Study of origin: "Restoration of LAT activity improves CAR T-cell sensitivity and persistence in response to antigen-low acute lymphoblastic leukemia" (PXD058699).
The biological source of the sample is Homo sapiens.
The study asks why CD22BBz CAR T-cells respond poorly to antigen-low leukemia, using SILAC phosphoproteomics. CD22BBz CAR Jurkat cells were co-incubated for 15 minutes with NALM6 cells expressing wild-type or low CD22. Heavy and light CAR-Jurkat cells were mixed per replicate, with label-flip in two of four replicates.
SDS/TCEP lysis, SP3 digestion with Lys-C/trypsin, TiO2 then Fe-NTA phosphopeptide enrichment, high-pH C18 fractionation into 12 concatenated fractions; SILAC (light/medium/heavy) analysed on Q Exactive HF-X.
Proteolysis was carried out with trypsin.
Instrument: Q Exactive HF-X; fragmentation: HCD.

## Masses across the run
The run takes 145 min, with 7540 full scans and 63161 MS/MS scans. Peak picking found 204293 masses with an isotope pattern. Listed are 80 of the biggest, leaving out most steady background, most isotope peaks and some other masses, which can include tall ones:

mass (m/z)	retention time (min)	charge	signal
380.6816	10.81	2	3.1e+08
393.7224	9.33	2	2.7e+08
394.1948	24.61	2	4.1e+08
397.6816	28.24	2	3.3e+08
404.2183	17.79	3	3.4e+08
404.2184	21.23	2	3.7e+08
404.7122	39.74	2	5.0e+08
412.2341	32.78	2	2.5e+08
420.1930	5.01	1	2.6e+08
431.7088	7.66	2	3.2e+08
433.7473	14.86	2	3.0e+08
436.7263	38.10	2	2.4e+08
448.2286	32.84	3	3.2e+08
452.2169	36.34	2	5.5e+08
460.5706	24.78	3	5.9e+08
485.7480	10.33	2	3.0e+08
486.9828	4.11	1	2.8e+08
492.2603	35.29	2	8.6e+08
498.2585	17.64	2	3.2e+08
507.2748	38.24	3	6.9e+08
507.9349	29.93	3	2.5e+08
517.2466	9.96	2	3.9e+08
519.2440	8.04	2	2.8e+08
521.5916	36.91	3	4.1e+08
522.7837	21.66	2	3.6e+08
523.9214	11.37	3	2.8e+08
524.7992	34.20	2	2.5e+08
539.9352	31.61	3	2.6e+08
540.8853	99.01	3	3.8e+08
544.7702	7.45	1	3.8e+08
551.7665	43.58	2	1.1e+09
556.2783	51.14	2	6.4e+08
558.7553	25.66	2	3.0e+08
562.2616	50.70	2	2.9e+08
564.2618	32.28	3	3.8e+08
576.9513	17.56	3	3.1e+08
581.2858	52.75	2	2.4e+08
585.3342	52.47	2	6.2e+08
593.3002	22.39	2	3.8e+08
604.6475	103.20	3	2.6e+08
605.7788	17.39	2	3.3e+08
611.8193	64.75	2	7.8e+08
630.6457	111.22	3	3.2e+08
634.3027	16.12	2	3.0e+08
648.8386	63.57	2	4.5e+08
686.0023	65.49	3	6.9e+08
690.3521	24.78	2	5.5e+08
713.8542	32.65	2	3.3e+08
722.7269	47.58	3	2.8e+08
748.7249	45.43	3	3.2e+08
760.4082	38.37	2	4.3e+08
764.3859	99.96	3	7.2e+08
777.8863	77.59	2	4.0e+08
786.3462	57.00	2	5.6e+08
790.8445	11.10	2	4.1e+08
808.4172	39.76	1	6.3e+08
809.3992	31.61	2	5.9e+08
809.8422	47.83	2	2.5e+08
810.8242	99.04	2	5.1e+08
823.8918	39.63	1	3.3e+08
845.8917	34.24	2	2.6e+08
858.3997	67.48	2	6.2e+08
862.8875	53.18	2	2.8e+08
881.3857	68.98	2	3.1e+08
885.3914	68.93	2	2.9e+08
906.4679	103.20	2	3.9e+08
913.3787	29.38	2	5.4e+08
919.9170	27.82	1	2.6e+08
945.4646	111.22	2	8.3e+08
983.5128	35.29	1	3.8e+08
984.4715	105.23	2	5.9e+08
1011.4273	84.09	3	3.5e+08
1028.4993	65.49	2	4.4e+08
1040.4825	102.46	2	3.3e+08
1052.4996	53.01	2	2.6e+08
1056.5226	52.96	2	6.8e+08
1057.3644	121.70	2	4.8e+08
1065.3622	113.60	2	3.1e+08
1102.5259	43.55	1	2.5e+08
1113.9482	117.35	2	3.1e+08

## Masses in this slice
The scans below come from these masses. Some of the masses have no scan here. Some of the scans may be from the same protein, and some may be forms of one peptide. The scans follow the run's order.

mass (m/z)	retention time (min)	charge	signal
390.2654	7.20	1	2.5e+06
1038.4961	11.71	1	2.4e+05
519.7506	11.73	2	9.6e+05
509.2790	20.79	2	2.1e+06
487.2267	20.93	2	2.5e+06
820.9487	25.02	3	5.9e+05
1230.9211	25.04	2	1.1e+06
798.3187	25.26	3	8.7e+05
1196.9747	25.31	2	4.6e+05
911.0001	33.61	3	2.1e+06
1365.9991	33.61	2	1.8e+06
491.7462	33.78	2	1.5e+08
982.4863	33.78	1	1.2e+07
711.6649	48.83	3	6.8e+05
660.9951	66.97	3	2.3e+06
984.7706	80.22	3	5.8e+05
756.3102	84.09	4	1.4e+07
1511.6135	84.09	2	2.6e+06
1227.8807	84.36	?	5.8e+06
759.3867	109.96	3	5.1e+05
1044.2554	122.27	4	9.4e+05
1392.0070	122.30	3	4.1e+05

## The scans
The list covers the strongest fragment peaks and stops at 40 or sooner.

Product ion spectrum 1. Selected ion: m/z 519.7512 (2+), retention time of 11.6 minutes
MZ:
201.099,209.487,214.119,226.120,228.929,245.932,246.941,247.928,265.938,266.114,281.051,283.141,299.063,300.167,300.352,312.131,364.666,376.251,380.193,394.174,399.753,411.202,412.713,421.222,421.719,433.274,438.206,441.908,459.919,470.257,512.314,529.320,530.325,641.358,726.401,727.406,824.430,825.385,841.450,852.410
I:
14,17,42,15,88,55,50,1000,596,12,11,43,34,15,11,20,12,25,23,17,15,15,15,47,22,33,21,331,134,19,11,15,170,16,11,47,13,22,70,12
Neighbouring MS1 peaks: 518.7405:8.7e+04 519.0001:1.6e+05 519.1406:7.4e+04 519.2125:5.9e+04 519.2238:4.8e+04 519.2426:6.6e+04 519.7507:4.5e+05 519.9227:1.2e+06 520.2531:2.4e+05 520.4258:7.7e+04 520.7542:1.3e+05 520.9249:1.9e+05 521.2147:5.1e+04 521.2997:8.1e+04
What it could be:
  VNS[+79.9663]QPGPQK[+4.0251] 0.99
Source protein: Ubiquitin-associated and SH3 domain-containing protein B (UBASH3B, Q8TF42)
Interpreted peaks: 530.325 is y5 | 841.450 is y8-H3PO4 | 727.406 is y7-H3PO4 | 421.222 is y8-H3PO4(2+) | 283.141 is b3-H3PO4 | 214.119 is b2 | 433.274 is y4 | 376.251 is y3 | 825.385 is y7 | 641.358 is y6-NH3 | 411.202 is b4-H3PO4

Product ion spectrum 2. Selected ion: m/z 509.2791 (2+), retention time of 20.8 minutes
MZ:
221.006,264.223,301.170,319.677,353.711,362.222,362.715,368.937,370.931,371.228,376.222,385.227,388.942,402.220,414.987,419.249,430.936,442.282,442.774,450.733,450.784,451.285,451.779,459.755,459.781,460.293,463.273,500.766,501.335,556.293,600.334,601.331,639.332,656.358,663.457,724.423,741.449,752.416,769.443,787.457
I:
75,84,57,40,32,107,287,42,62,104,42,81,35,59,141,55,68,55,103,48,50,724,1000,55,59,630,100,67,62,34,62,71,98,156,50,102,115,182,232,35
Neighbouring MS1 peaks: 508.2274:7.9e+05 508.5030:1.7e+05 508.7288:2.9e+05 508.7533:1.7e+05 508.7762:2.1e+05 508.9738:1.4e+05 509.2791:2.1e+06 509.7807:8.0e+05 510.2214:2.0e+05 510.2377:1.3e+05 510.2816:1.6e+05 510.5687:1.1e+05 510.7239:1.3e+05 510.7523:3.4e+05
What it could be:
  QQR[+6.0201]PGT[+79.9663]IK[+4.0251] 0.99
Source protein: Ubiquitin-associated and SH3 domain-containing protein B (UBASH3B, Q8TF42)
Interpreted peaks: 460.293 is parent-H3PO4(2+) | 769.443 is b7-H3PO4 | 656.358 is b6-H3PO4 | 264.223 is y2 | 385.227 is b7-H3PO4(2+) | 500.766 is parent-NH3(2+) | 501.335 is y5-H3PO4 | 402.220 is b3-NH3 | 419.249 is b3 | 663.457 is y6-H3PO4 | 556.293 is b5-NH3

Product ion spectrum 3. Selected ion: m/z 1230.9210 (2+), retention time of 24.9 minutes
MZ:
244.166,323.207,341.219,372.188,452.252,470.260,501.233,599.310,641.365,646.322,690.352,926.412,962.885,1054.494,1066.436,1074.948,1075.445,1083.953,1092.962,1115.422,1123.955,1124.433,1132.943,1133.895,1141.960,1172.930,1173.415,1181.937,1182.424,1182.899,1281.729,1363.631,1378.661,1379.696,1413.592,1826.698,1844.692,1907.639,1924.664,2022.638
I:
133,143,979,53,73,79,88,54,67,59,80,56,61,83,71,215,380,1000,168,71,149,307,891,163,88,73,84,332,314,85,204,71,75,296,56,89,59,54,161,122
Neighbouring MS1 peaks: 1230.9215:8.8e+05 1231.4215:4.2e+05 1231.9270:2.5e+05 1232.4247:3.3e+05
What it could be:
  NKEES[+79.9663]S[+79.9663]DDEDKES[+79.9663]EEEPPK 0.95
Source protein: Protein DEK (DEK, P35659)
Interpreted peaks: 341.219 is y3 | 1181.937 is parent-H3PO4(2+) | 323.207 is y3-H2O | 244.166 is y2 | 2022.638 is b16-H3PO4 | 501.233 is b4 | 1054.494 is y9-H3PO4 | 470.260 is y4 | 452.252 is y4-H2O | 926.412 is y8-H3PO4 | 1413.592 is y12-H3PO4 | 599.310 is y5 | 372.188 is b3

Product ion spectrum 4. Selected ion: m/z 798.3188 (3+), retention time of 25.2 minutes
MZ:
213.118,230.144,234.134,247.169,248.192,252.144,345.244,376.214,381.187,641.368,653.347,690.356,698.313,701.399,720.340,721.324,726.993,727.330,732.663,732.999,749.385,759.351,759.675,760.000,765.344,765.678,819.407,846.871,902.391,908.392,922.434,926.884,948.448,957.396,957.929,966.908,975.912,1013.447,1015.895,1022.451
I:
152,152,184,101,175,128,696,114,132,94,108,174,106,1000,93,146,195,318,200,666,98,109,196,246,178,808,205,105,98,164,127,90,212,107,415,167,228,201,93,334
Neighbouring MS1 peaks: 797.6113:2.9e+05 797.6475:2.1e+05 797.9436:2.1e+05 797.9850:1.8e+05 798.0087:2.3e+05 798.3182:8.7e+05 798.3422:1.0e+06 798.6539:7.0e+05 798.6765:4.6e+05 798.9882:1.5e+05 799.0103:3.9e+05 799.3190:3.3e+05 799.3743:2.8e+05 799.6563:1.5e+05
What it could be:
  NK[+4.0251]EES[+79.9663]S[+79.9663]DDEDK[+4.0251]ESEEEPPK[+4.0251] 0.90
Source protein: Protein DEK (DEK, P35659)
Interpreted peaks: 345.244 is y3 | 948.448 is y8 | 819.407 is y7 | 248.192 is y2 | 230.144 is b2-NH3 | 376.214 is b3 | 247.169 is b2 | 720.340 is y12(2+)

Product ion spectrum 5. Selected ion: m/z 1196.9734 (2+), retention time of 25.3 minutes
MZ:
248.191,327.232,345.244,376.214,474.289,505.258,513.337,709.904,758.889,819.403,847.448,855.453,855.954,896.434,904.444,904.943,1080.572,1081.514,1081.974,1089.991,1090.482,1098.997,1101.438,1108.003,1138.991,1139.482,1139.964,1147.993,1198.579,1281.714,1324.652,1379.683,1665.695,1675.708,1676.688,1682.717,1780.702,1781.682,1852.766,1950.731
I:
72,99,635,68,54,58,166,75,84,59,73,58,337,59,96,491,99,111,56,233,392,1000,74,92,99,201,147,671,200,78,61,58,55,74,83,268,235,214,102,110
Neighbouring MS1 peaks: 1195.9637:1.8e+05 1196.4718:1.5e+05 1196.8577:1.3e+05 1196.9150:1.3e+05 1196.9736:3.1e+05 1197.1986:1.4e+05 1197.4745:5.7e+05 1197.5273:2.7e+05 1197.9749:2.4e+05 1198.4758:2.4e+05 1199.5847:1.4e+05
Same neutral mass as scan 4, at another charge and at about the same time. Shared peaks include scan 4's b3, y2, y3 and y7.
What it could be:
  NK[+4.0251]EES[+79.9663]S[+79.9663]DDEDK[+4.0251]ESEEEPPK[+4.0251] 0.99
Source protein: Protein DEK (DEK, P35659)
Interpreted peaks: 1147.993 is parent-H3PO4(2+) | 345.244 is y3 | 1139.964 is y18(2+) | 1950.731 is b16-H3PO4 | 1080.572 is y9 | 327.232 is y3-H2O | 248.191 is y2 | 376.214 is b3 | 1324.652 is y11 | 819.403 is y7 | 505.258 is b4 | 474.289 is y4

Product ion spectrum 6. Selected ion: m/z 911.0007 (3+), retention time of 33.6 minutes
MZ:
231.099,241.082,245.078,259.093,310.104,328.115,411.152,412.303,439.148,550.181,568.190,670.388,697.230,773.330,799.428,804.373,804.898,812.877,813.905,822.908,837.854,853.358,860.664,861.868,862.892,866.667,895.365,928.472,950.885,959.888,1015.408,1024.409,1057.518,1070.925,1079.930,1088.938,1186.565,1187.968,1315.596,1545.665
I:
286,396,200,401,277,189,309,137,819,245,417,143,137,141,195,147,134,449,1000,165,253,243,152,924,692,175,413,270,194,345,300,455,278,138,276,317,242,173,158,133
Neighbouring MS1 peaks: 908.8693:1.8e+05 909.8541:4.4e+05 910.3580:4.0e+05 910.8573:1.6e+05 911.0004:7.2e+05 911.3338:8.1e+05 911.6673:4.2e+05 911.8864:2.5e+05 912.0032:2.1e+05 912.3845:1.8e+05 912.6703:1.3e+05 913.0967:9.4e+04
What it could be:
  EES[+79.9663]EEEEDEDDEEEEEEEK[+4.0251]EK[+4.0251] 0.99
Source protein: Protein DEK (DEK, P35659)
Interpreted peaks: 1024.409 is y16(2+) | 895.365 is y14(2+) | 259.093 is b2 | 241.082 is b2-H2O | 959.888 is y15(2+) | 1088.938 is y17(2+) | 1015.408 is y16-H2O(2+) | 231.099 is a2 | 1057.518 is y8 | 1079.930 is y17-H2O(2+) | 928.472 is y7 | 837.854 is y13(2+) | 1186.565 is y9 | 245.078 is internal-ED | 799.428 is y6 | 950.885 is y15-H2O(2+) | 328.115 is b3-H3PO4 | 1187.968 is y19-H3PO4(2+) | 1315.596 is y10 | 670.388 is y5 | 773.330 is y12(2+) | 412.303 is y3 | 1545.665 is y12

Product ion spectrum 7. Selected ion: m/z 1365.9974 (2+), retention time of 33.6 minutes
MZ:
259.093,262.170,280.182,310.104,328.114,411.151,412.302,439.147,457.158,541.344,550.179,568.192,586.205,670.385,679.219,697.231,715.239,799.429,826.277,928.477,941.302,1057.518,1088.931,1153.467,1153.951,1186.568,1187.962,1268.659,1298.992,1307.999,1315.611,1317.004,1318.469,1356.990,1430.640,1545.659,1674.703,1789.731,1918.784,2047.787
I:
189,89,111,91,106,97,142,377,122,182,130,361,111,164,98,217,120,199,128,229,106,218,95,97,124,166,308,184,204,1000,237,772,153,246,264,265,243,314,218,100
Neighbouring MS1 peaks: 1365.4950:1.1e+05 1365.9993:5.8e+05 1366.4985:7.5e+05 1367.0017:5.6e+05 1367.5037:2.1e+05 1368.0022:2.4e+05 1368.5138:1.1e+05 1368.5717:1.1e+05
The same neutral mass as scan 6, in a different charge state and at about the same time. Shared peaks include that scan's y5, y6, y7, y8, y9, y10, y12 and y17(2+).
What it could be:
  EES[+79.9663]EEEEDEDDEEEEEEEK[+4.0251]EK[+4.0251] 0.99
Source protein: Protein DEK (DEK, P35659)
Interpreted peaks: 1317.004 is parent-H3PO4(2+) | 1789.731 is y14 | 1187.962 is y19-H3PO4(2+) | 1545.659 is y12 | 1430.640 is y11 | 1356.990 is parent-H2O(2+) | 1674.703 is y13 | 1315.611 is y10 | 928.477 is y7 | 1057.518 is y8 | 1918.784 is y15 | 799.429 is y6 | 259.093 is b2 | 541.344 is y4 | 1186.568 is y9 | 670.385 is y5 | 412.302 is y3 | 457.158 is b4-H3PO4 | 715.239 is b6-H3PO4 | 280.182 is y2 | 586.205 is b5-H3PO4 | 328.114 is b3-H3PO4 | 2047.787 is y16 | 1153.467 is y18(2+) | 1088.931 is y17(2+) | 262.170 is y2-H2O

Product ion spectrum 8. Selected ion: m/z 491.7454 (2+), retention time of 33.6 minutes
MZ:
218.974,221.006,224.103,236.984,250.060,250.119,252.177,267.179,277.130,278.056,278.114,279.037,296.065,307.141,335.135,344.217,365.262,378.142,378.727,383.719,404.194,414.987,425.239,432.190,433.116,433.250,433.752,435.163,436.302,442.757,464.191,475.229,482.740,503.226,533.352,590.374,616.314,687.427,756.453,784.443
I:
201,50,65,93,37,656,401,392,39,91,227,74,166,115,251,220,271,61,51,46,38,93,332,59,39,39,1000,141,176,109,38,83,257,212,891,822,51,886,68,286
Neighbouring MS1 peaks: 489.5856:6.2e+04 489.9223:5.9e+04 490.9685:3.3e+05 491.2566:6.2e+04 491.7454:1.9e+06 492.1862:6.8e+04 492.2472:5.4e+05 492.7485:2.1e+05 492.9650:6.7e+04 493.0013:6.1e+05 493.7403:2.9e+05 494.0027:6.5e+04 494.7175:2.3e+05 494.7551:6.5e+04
What it could be:
  QS[+79.9663]PGPALAR[+6.0201] 0.99
Source protein: Forkhead box protein K1 (FOXK1, P85037)
Interpreted peaks: 533.352 is y5 | 687.427 is y7 | 590.374 is y6 | 252.177 is y2 | 267.179 is y5(2+) | 365.262 is y3 | 482.740 is parent-H2O(2+) | 344.217 is y7(2+) | 436.302 is y4 | 296.065 is b2 | 442.757 is parent-H3PO4(2+) | 278.056 is b2-H2O | 279.037 is b2-NH3 | 756.453 is y8-H3PO4 | 378.727 is y8-H3PO4(2+) | 433.116 is b4-NH3

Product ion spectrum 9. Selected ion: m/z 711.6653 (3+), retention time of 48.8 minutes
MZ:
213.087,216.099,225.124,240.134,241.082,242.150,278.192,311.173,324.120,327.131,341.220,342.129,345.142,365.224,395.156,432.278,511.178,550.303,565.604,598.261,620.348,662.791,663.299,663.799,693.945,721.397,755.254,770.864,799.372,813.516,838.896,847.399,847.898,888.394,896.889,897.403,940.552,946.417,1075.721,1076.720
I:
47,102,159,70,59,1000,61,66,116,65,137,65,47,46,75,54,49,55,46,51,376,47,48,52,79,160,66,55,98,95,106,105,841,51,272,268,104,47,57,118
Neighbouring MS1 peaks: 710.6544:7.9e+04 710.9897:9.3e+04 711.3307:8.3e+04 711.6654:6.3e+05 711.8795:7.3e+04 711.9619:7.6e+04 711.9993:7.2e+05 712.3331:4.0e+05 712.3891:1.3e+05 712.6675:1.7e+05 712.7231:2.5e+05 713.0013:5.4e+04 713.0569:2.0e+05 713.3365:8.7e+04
What it could be:
  LQVPGGDS[+79.9663]DEDSK[+4.0251]TPSASPR[+6.0201] 0.70
  LQVPGGDSDEDS[+79.9663]K[+4.0251]TPSASPR[+6.0201] 0.20
Source protein: Obscurin (OBSCN, Q5VST9)
Interpreted peaks, assuming the first: 242.150 is b2 | 847.898 is y17-H3PO4(2+) | 620.348 is y6 | 896.889 is y17(2+) | 721.397 is y7 | 225.124 is b2-NH3 | 341.220 is b3 | 940.552 is y9 | 799.372 is y16-H3PO4(2+) | 311.173 is internal-VPGG | 327.131 is internal-PGGD | 278.192 is y2 | 770.864 is y15-H3PO4(2+) | 598.261 is y17(3+) | 946.417 is y18(2+) | 365.224 is y3

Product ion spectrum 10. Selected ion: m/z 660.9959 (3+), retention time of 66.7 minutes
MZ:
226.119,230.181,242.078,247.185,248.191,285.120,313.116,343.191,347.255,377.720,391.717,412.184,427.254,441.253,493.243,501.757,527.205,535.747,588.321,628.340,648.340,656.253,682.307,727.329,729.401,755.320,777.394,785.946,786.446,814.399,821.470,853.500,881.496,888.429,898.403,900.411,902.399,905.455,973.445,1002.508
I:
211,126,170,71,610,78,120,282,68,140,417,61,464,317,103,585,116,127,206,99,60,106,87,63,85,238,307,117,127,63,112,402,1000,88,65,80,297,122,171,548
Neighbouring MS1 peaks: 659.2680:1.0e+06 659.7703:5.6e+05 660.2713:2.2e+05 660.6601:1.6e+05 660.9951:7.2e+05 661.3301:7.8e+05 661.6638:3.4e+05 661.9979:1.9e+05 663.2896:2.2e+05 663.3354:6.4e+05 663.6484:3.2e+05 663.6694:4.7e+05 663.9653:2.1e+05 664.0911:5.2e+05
What it could be: none found

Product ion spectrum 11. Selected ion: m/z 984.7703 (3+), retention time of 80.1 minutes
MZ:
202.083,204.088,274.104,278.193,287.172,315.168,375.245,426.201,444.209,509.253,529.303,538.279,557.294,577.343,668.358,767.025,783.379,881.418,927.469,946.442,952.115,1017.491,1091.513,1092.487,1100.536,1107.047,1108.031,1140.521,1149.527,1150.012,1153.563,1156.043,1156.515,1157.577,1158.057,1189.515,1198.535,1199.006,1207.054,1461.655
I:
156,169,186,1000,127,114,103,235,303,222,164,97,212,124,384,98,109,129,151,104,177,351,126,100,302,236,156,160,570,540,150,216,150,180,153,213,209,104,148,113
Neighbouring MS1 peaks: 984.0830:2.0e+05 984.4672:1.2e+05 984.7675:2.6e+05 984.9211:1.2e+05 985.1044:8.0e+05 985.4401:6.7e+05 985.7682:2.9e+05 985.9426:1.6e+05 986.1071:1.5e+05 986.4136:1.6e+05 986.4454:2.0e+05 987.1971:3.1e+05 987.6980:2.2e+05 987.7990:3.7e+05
What it could be:
  SGGLQTPEC[+57.0215]LS[+79.9663]R[+6.0201]EGS[+79.9663]PIPHDPEFGSK[+4.0251] 0.50
  SGGLQT[+79.9663]PEC[+57.0215]LSR[+6.0201]EGS[+79.9663]PIPHDPEFGSK[+4.0251] 0.30
  SGGLQT[+79.9663]PEC[+57.0215]LS[+79.9663]R[+6.0201]EGSPIPHDPEFGSK[+4.0251] 0.05
Source protein: Forkhead box protein K1 (FOXK1, P85037)
Interpreted peaks, assuming the first: 668.358 is y6 | 1017.491 is y9 | 426.201 is b5-NH3 | 509.253 is y9(2+) | 952.115 is parent-H3PO4(3+) | 202.083 is b3 | 287.172 is a4 | 315.168 is b4 | 783.379 is y7

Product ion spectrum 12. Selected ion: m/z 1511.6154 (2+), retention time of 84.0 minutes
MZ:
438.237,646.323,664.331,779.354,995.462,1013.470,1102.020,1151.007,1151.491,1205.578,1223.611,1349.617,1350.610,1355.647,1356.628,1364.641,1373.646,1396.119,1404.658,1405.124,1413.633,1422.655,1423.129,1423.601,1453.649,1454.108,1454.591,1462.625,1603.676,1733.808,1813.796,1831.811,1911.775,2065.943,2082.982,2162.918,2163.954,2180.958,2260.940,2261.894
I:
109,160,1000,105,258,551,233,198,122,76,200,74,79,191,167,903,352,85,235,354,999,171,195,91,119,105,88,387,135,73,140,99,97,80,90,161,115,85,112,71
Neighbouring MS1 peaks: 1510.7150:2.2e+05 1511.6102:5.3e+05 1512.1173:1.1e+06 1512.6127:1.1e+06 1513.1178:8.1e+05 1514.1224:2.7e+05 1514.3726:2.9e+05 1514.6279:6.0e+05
What it could be:
  S[+79.9663]GGLQTPEC[+57.0215]LS[+79.9663]REGS[+79.9663]PIPHDPEFGSK 0.60
  SGGLQT[+79.9663]PEC[+57.0215]LS[+79.9663]REGS[+79.9663]PIPHDPEFGSK 0.15
  S[+79.9663]GGLQT[+79.9663]PEC[+57.0215]LSREGS[+79.9663]PIPHDPEFGSK 0.10
Source protein: Forkhead box protein K1 (FOXK1, P85037)
Interpreted peaks, assuming the first: 664.331 is y6 | 1013.470 is y9 | 1462.625 is parent-H3PO4(2+) | 995.462 is y9-H2O | 1223.611 is y11 | 1151.007 is y20-H3PO4(2+) | 646.323 is y6-H2O | 2260.940 is b20-H3PO4 | 438.237 is y4 | 779.354 is y7 | 1911.775 is b17-H3PO4 | 1350.610 is y24-H3PO4(2+) | 1205.578 is y11-H2O

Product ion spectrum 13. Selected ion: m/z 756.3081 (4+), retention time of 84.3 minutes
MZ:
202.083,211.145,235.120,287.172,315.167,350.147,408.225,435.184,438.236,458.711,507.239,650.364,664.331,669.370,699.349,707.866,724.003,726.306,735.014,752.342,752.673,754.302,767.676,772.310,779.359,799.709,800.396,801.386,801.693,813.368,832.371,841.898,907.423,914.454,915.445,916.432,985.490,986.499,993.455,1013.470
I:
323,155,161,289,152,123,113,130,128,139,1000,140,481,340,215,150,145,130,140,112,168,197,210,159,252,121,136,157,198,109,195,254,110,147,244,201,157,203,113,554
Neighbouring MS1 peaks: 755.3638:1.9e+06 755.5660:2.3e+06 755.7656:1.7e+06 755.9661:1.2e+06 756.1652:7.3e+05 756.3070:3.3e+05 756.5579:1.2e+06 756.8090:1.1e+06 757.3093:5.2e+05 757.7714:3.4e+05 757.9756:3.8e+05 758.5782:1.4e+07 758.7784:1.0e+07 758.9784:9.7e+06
What it could be:
  SGGLQT[+79.9663]PEC[+57.0215]LS[+79.9663]REGS[+79.9663]PIPHDPEFGSK 0.80
Source protein: Forkhead box protein K1 (FOXK1, P85037), if the peptide is right
Interpreted peaks: 507.239 is y9(2+) | 1013.470 is y9 | 664.331 is y6 | 202.083 is b3 | 287.172 is a4 | 779.359 is y7 | 315.167 is b4 | 458.711 is y8(2+) | 438.236 is y4 | 350.147 is internal-PHD

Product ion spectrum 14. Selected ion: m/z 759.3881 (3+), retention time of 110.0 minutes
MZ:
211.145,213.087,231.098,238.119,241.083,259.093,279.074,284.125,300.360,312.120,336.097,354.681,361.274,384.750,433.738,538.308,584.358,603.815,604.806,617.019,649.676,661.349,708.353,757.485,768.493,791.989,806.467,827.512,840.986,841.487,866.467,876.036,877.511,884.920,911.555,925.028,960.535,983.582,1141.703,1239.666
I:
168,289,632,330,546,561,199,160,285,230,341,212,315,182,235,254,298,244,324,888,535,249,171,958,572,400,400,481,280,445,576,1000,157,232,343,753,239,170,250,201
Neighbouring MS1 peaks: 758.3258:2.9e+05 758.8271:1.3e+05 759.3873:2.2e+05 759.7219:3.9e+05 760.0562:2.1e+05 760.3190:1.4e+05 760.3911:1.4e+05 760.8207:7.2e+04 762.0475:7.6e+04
What it could be:
  EEAPAS[+79.9663]PLR[+6.0201]PLYPQIS[+79.9663]PLK[+4.0251] 0.90
Source protein: Forkhead box protein K1 (FOXK1, P85037)
Interpreted peaks: 757.485 is y13-H3PO4(2+) | 925.028 is y16-H3PO4(2+) | 231.098 is a2 | 866.467 is y7 | 768.493 is y7-H3PO4 | 259.093 is b2 | 241.083 is b2-H2O | 649.676 is y16(3+) | 806.467 is y13(2+) | 336.097 is internal-PAS[+79.9663] | 361.274 is y3 | 960.535 is y17-H3PO4(2+) | 433.738 is y7(2+) | 312.120 is b3-H2O | 1239.666 is y10 | 384.750 is y7-H3PO4(2+) | 708.353 is internal-PAS[+79.9663]PLR[+6.0201] | 211.145 is internal-PL

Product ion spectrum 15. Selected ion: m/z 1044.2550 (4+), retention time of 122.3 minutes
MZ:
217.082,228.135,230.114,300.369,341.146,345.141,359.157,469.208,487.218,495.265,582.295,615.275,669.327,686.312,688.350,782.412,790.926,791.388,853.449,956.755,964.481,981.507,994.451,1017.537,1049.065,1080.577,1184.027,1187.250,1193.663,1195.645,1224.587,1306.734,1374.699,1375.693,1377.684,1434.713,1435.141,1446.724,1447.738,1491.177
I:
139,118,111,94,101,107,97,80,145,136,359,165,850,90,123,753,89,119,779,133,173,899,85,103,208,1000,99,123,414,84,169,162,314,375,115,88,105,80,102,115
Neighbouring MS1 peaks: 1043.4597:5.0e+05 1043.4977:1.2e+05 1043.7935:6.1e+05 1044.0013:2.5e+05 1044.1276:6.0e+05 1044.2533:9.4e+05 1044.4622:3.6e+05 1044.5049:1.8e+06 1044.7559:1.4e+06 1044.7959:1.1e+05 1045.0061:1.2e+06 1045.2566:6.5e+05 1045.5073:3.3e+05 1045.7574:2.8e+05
What it could be:
  AASEQQADTSGGDS[+79.9663]PK[+4.0251]DESK[+4.0251]PPFSYAQLIVQAISSAQDR[+6.0201] 0.55
  AASEQQADTS[+79.9663]GGDSPK[+4.0251]DESK[+4.0251]PPFSYAQLIVQAISSAQDR[+6.0201] 0.15
  AASEQQADTSGGDSPK[+4.0251]DES[+79.9663]K[+4.0251]PPFSYAQLIVQAISSAQDR[+6.0201] 0.10
  AASEQQADT[+79.9663]SGGDSPK[+4.0251]DESK[+4.0251]PPFSYAQLIVQAISSAQDR[+6.0201] 0.05
Source protein: Forkhead box protein K1 (FOXK1, P85037)
Interpreted peaks, assuming the first: 1080.577 is y10 | 981.507 is y9 | 669.327 is y6 | 853.449 is y8 | 782.412 is y7 | 1193.663 is y11 | 582.295 is y5 | 1049.065 is y19(2+) | 964.481 is y9-NH3 | 615.275 is b6 | 1306.734 is y12 | 487.218 is b5 | 217.082 is internal-SE | 495.265 is y4 | 956.755 is b27(3+) | 1187.250 is y33(3+) | 228.135 is internal-VQ | 1491.177 is b28(2+) | 230.114 is b3 | 345.141 is internal-SEQ | 341.146 is b4-H2O | 359.157 is b4 | 686.312 is b7 | 994.451 is b28(3+) | 469.208 is b5-H2O

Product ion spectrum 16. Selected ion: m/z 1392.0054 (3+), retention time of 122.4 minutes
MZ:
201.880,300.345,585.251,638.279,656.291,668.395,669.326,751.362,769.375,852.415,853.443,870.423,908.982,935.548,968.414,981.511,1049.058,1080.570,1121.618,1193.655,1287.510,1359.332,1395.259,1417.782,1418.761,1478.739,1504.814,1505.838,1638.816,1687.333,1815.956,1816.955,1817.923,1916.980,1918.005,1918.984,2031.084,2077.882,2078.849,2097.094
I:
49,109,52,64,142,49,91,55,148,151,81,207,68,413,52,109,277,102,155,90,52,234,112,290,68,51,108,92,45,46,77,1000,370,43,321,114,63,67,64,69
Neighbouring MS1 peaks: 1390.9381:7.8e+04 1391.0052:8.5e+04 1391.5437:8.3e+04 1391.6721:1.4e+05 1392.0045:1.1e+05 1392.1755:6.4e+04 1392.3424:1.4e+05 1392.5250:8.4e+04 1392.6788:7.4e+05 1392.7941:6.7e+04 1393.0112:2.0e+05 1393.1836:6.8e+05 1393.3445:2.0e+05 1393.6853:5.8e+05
What it could be:
  AASEQQADTSGGDS[+79.9663]PK[+4.0251]DESK[+4.0251]PPFSYAQLIVQAISSAQDR[+6.0201] 0.75
  AASEQQADTS[+79.9663]GGDSPK[+4.0251]DESK[+4.0251]PPFSYAQLIVQAISSAQDR[+6.0201] 0.05
Source protein: Forkhead box protein K1 (FOXK1, P85037)
Interpreted peaks, assuming the first: 1417.782 is y13-NH3 | 1049.058 is y19(2+) | 1359.332 is parent-H3PO4(3+) | 1395.259 is y25(2+) | 981.511 is y9 | 1080.570 is y10 | 1505.838 is y14 | 669.326 is y6 | 1193.655 is y11 | 853.443 is y8 | 2097.094 is y19 | 2077.882 is b20 | 1287.510 is b14-H3PO4 | 1478.739 is y26(2+) | 1687.333 is y31(2+)

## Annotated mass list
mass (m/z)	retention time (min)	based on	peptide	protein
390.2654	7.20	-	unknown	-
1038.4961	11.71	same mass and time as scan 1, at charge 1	VNS[+79.9663]QPGPQK[+4.0251]	UBASH3B
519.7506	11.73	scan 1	VNS[+79.9663]QPGPQK[+4.0251]	UBASH3B
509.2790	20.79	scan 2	QQR[+6.0201]PGT[+79.9663]IK[+4.0251]	UBASH3B
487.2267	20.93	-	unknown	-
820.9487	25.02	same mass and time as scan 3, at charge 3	NKEES[+79.9663]S[+79.9663]DDEDKES[+79.9663]EEEPPK	DEK
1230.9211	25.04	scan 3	NKEES[+79.9663]S[+79.9663]DDEDKES[+79.9663]EEEPPK	DEK
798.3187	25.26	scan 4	NK[+4.0251]EES[+79.9663]S[+79.9663]DDEDK[+4.0251]ESEEEPPK[+4.0251]	DEK
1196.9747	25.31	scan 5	NK[+4.0251]EES[+79.9663]S[+79.9663]DDEDK[+4.0251]ESEEEPPK[+4.0251]	DEK
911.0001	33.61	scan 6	EES[+79.9663]EEEEDEDDEEEEEEEK[+4.0251]EK[+4.0251]	DEK
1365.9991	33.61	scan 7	EES[+79.9663]EEEEDEDDEEEEEEEK[+4.0251]EK[+4.0251]	DEK
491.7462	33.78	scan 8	QS[+79.9663]PGPALAR[+6.0201]	FOXK1
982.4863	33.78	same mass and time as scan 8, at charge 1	QS[+79.9663]PGPALAR[+6.0201]	FOXK1
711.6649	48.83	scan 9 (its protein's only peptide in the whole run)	LQVPGGDS[+79.9663]DEDSK[+4.0251]TPSASPR[+6.0201] (site uncertain)	OBSCN (rests on one peptide)
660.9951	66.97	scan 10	unknown	-
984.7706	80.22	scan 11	SGGLQTPEC[+57.0215]LS[+79.9663]R[+6.0201]EGS[+79.9663]PIPHDPEFGSK[+4.0251] (site uncertain)	FOXK1
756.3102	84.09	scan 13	SGGLQT[+79.9663]PEC[+57.0215]LS[+79.9663]REGS[+79.9663]PIPHDPEFGSK (uncertain)	FOXK1, if the peptide is right
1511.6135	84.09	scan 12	S[+79.9663]GGLQTPEC[+57.0215]LS[+79.9663]REGS[+79.9663]PIPHDPEFGSK (site uncertain)	FOXK1
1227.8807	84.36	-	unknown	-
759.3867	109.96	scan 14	EEAPAS[+79.9663]PLR[+6.0201]PLYPQIS[+79.9663]PLK[+4.0251]	FOXK1
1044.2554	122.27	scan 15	AASEQQADTSGGDS[+79.9663]PK[+4.0251]DESK[+4.0251]PPFSYAQLIVQAISSAQDR[+6.0201] (site uncertain)	FOXK1
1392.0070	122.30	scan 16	AASEQQADTSGGDS[+79.9663]PK[+4.0251]DESK[+4.0251]PPFSYAQLIVQAISSAQDR[+6.0201] (site uncertain)	FOXK1

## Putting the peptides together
- Scans 1 and 2: 2 peptides of Ubiquitin-associated and SH3 domain-containing protein B (UBASH3B, Q8TF42). These scans cover residues 29-36 and 375-383 of its 649 residues.
- Scans 3, 4, 5, 6 and 7: 2 peptides of Protein DEK (DEK, P35659). These scans cover residues 30-50 and 239-257 of its 375 residues.
- Scans 8, 11, 12, 14, 15 and 16: 4 peptides of Forkhead box protein K1 (FOXK1, P85037). These scans cover residues 100-108, 208-226, 286-324 and 431-456 of its 733 residues. Scan 13 may belong here too.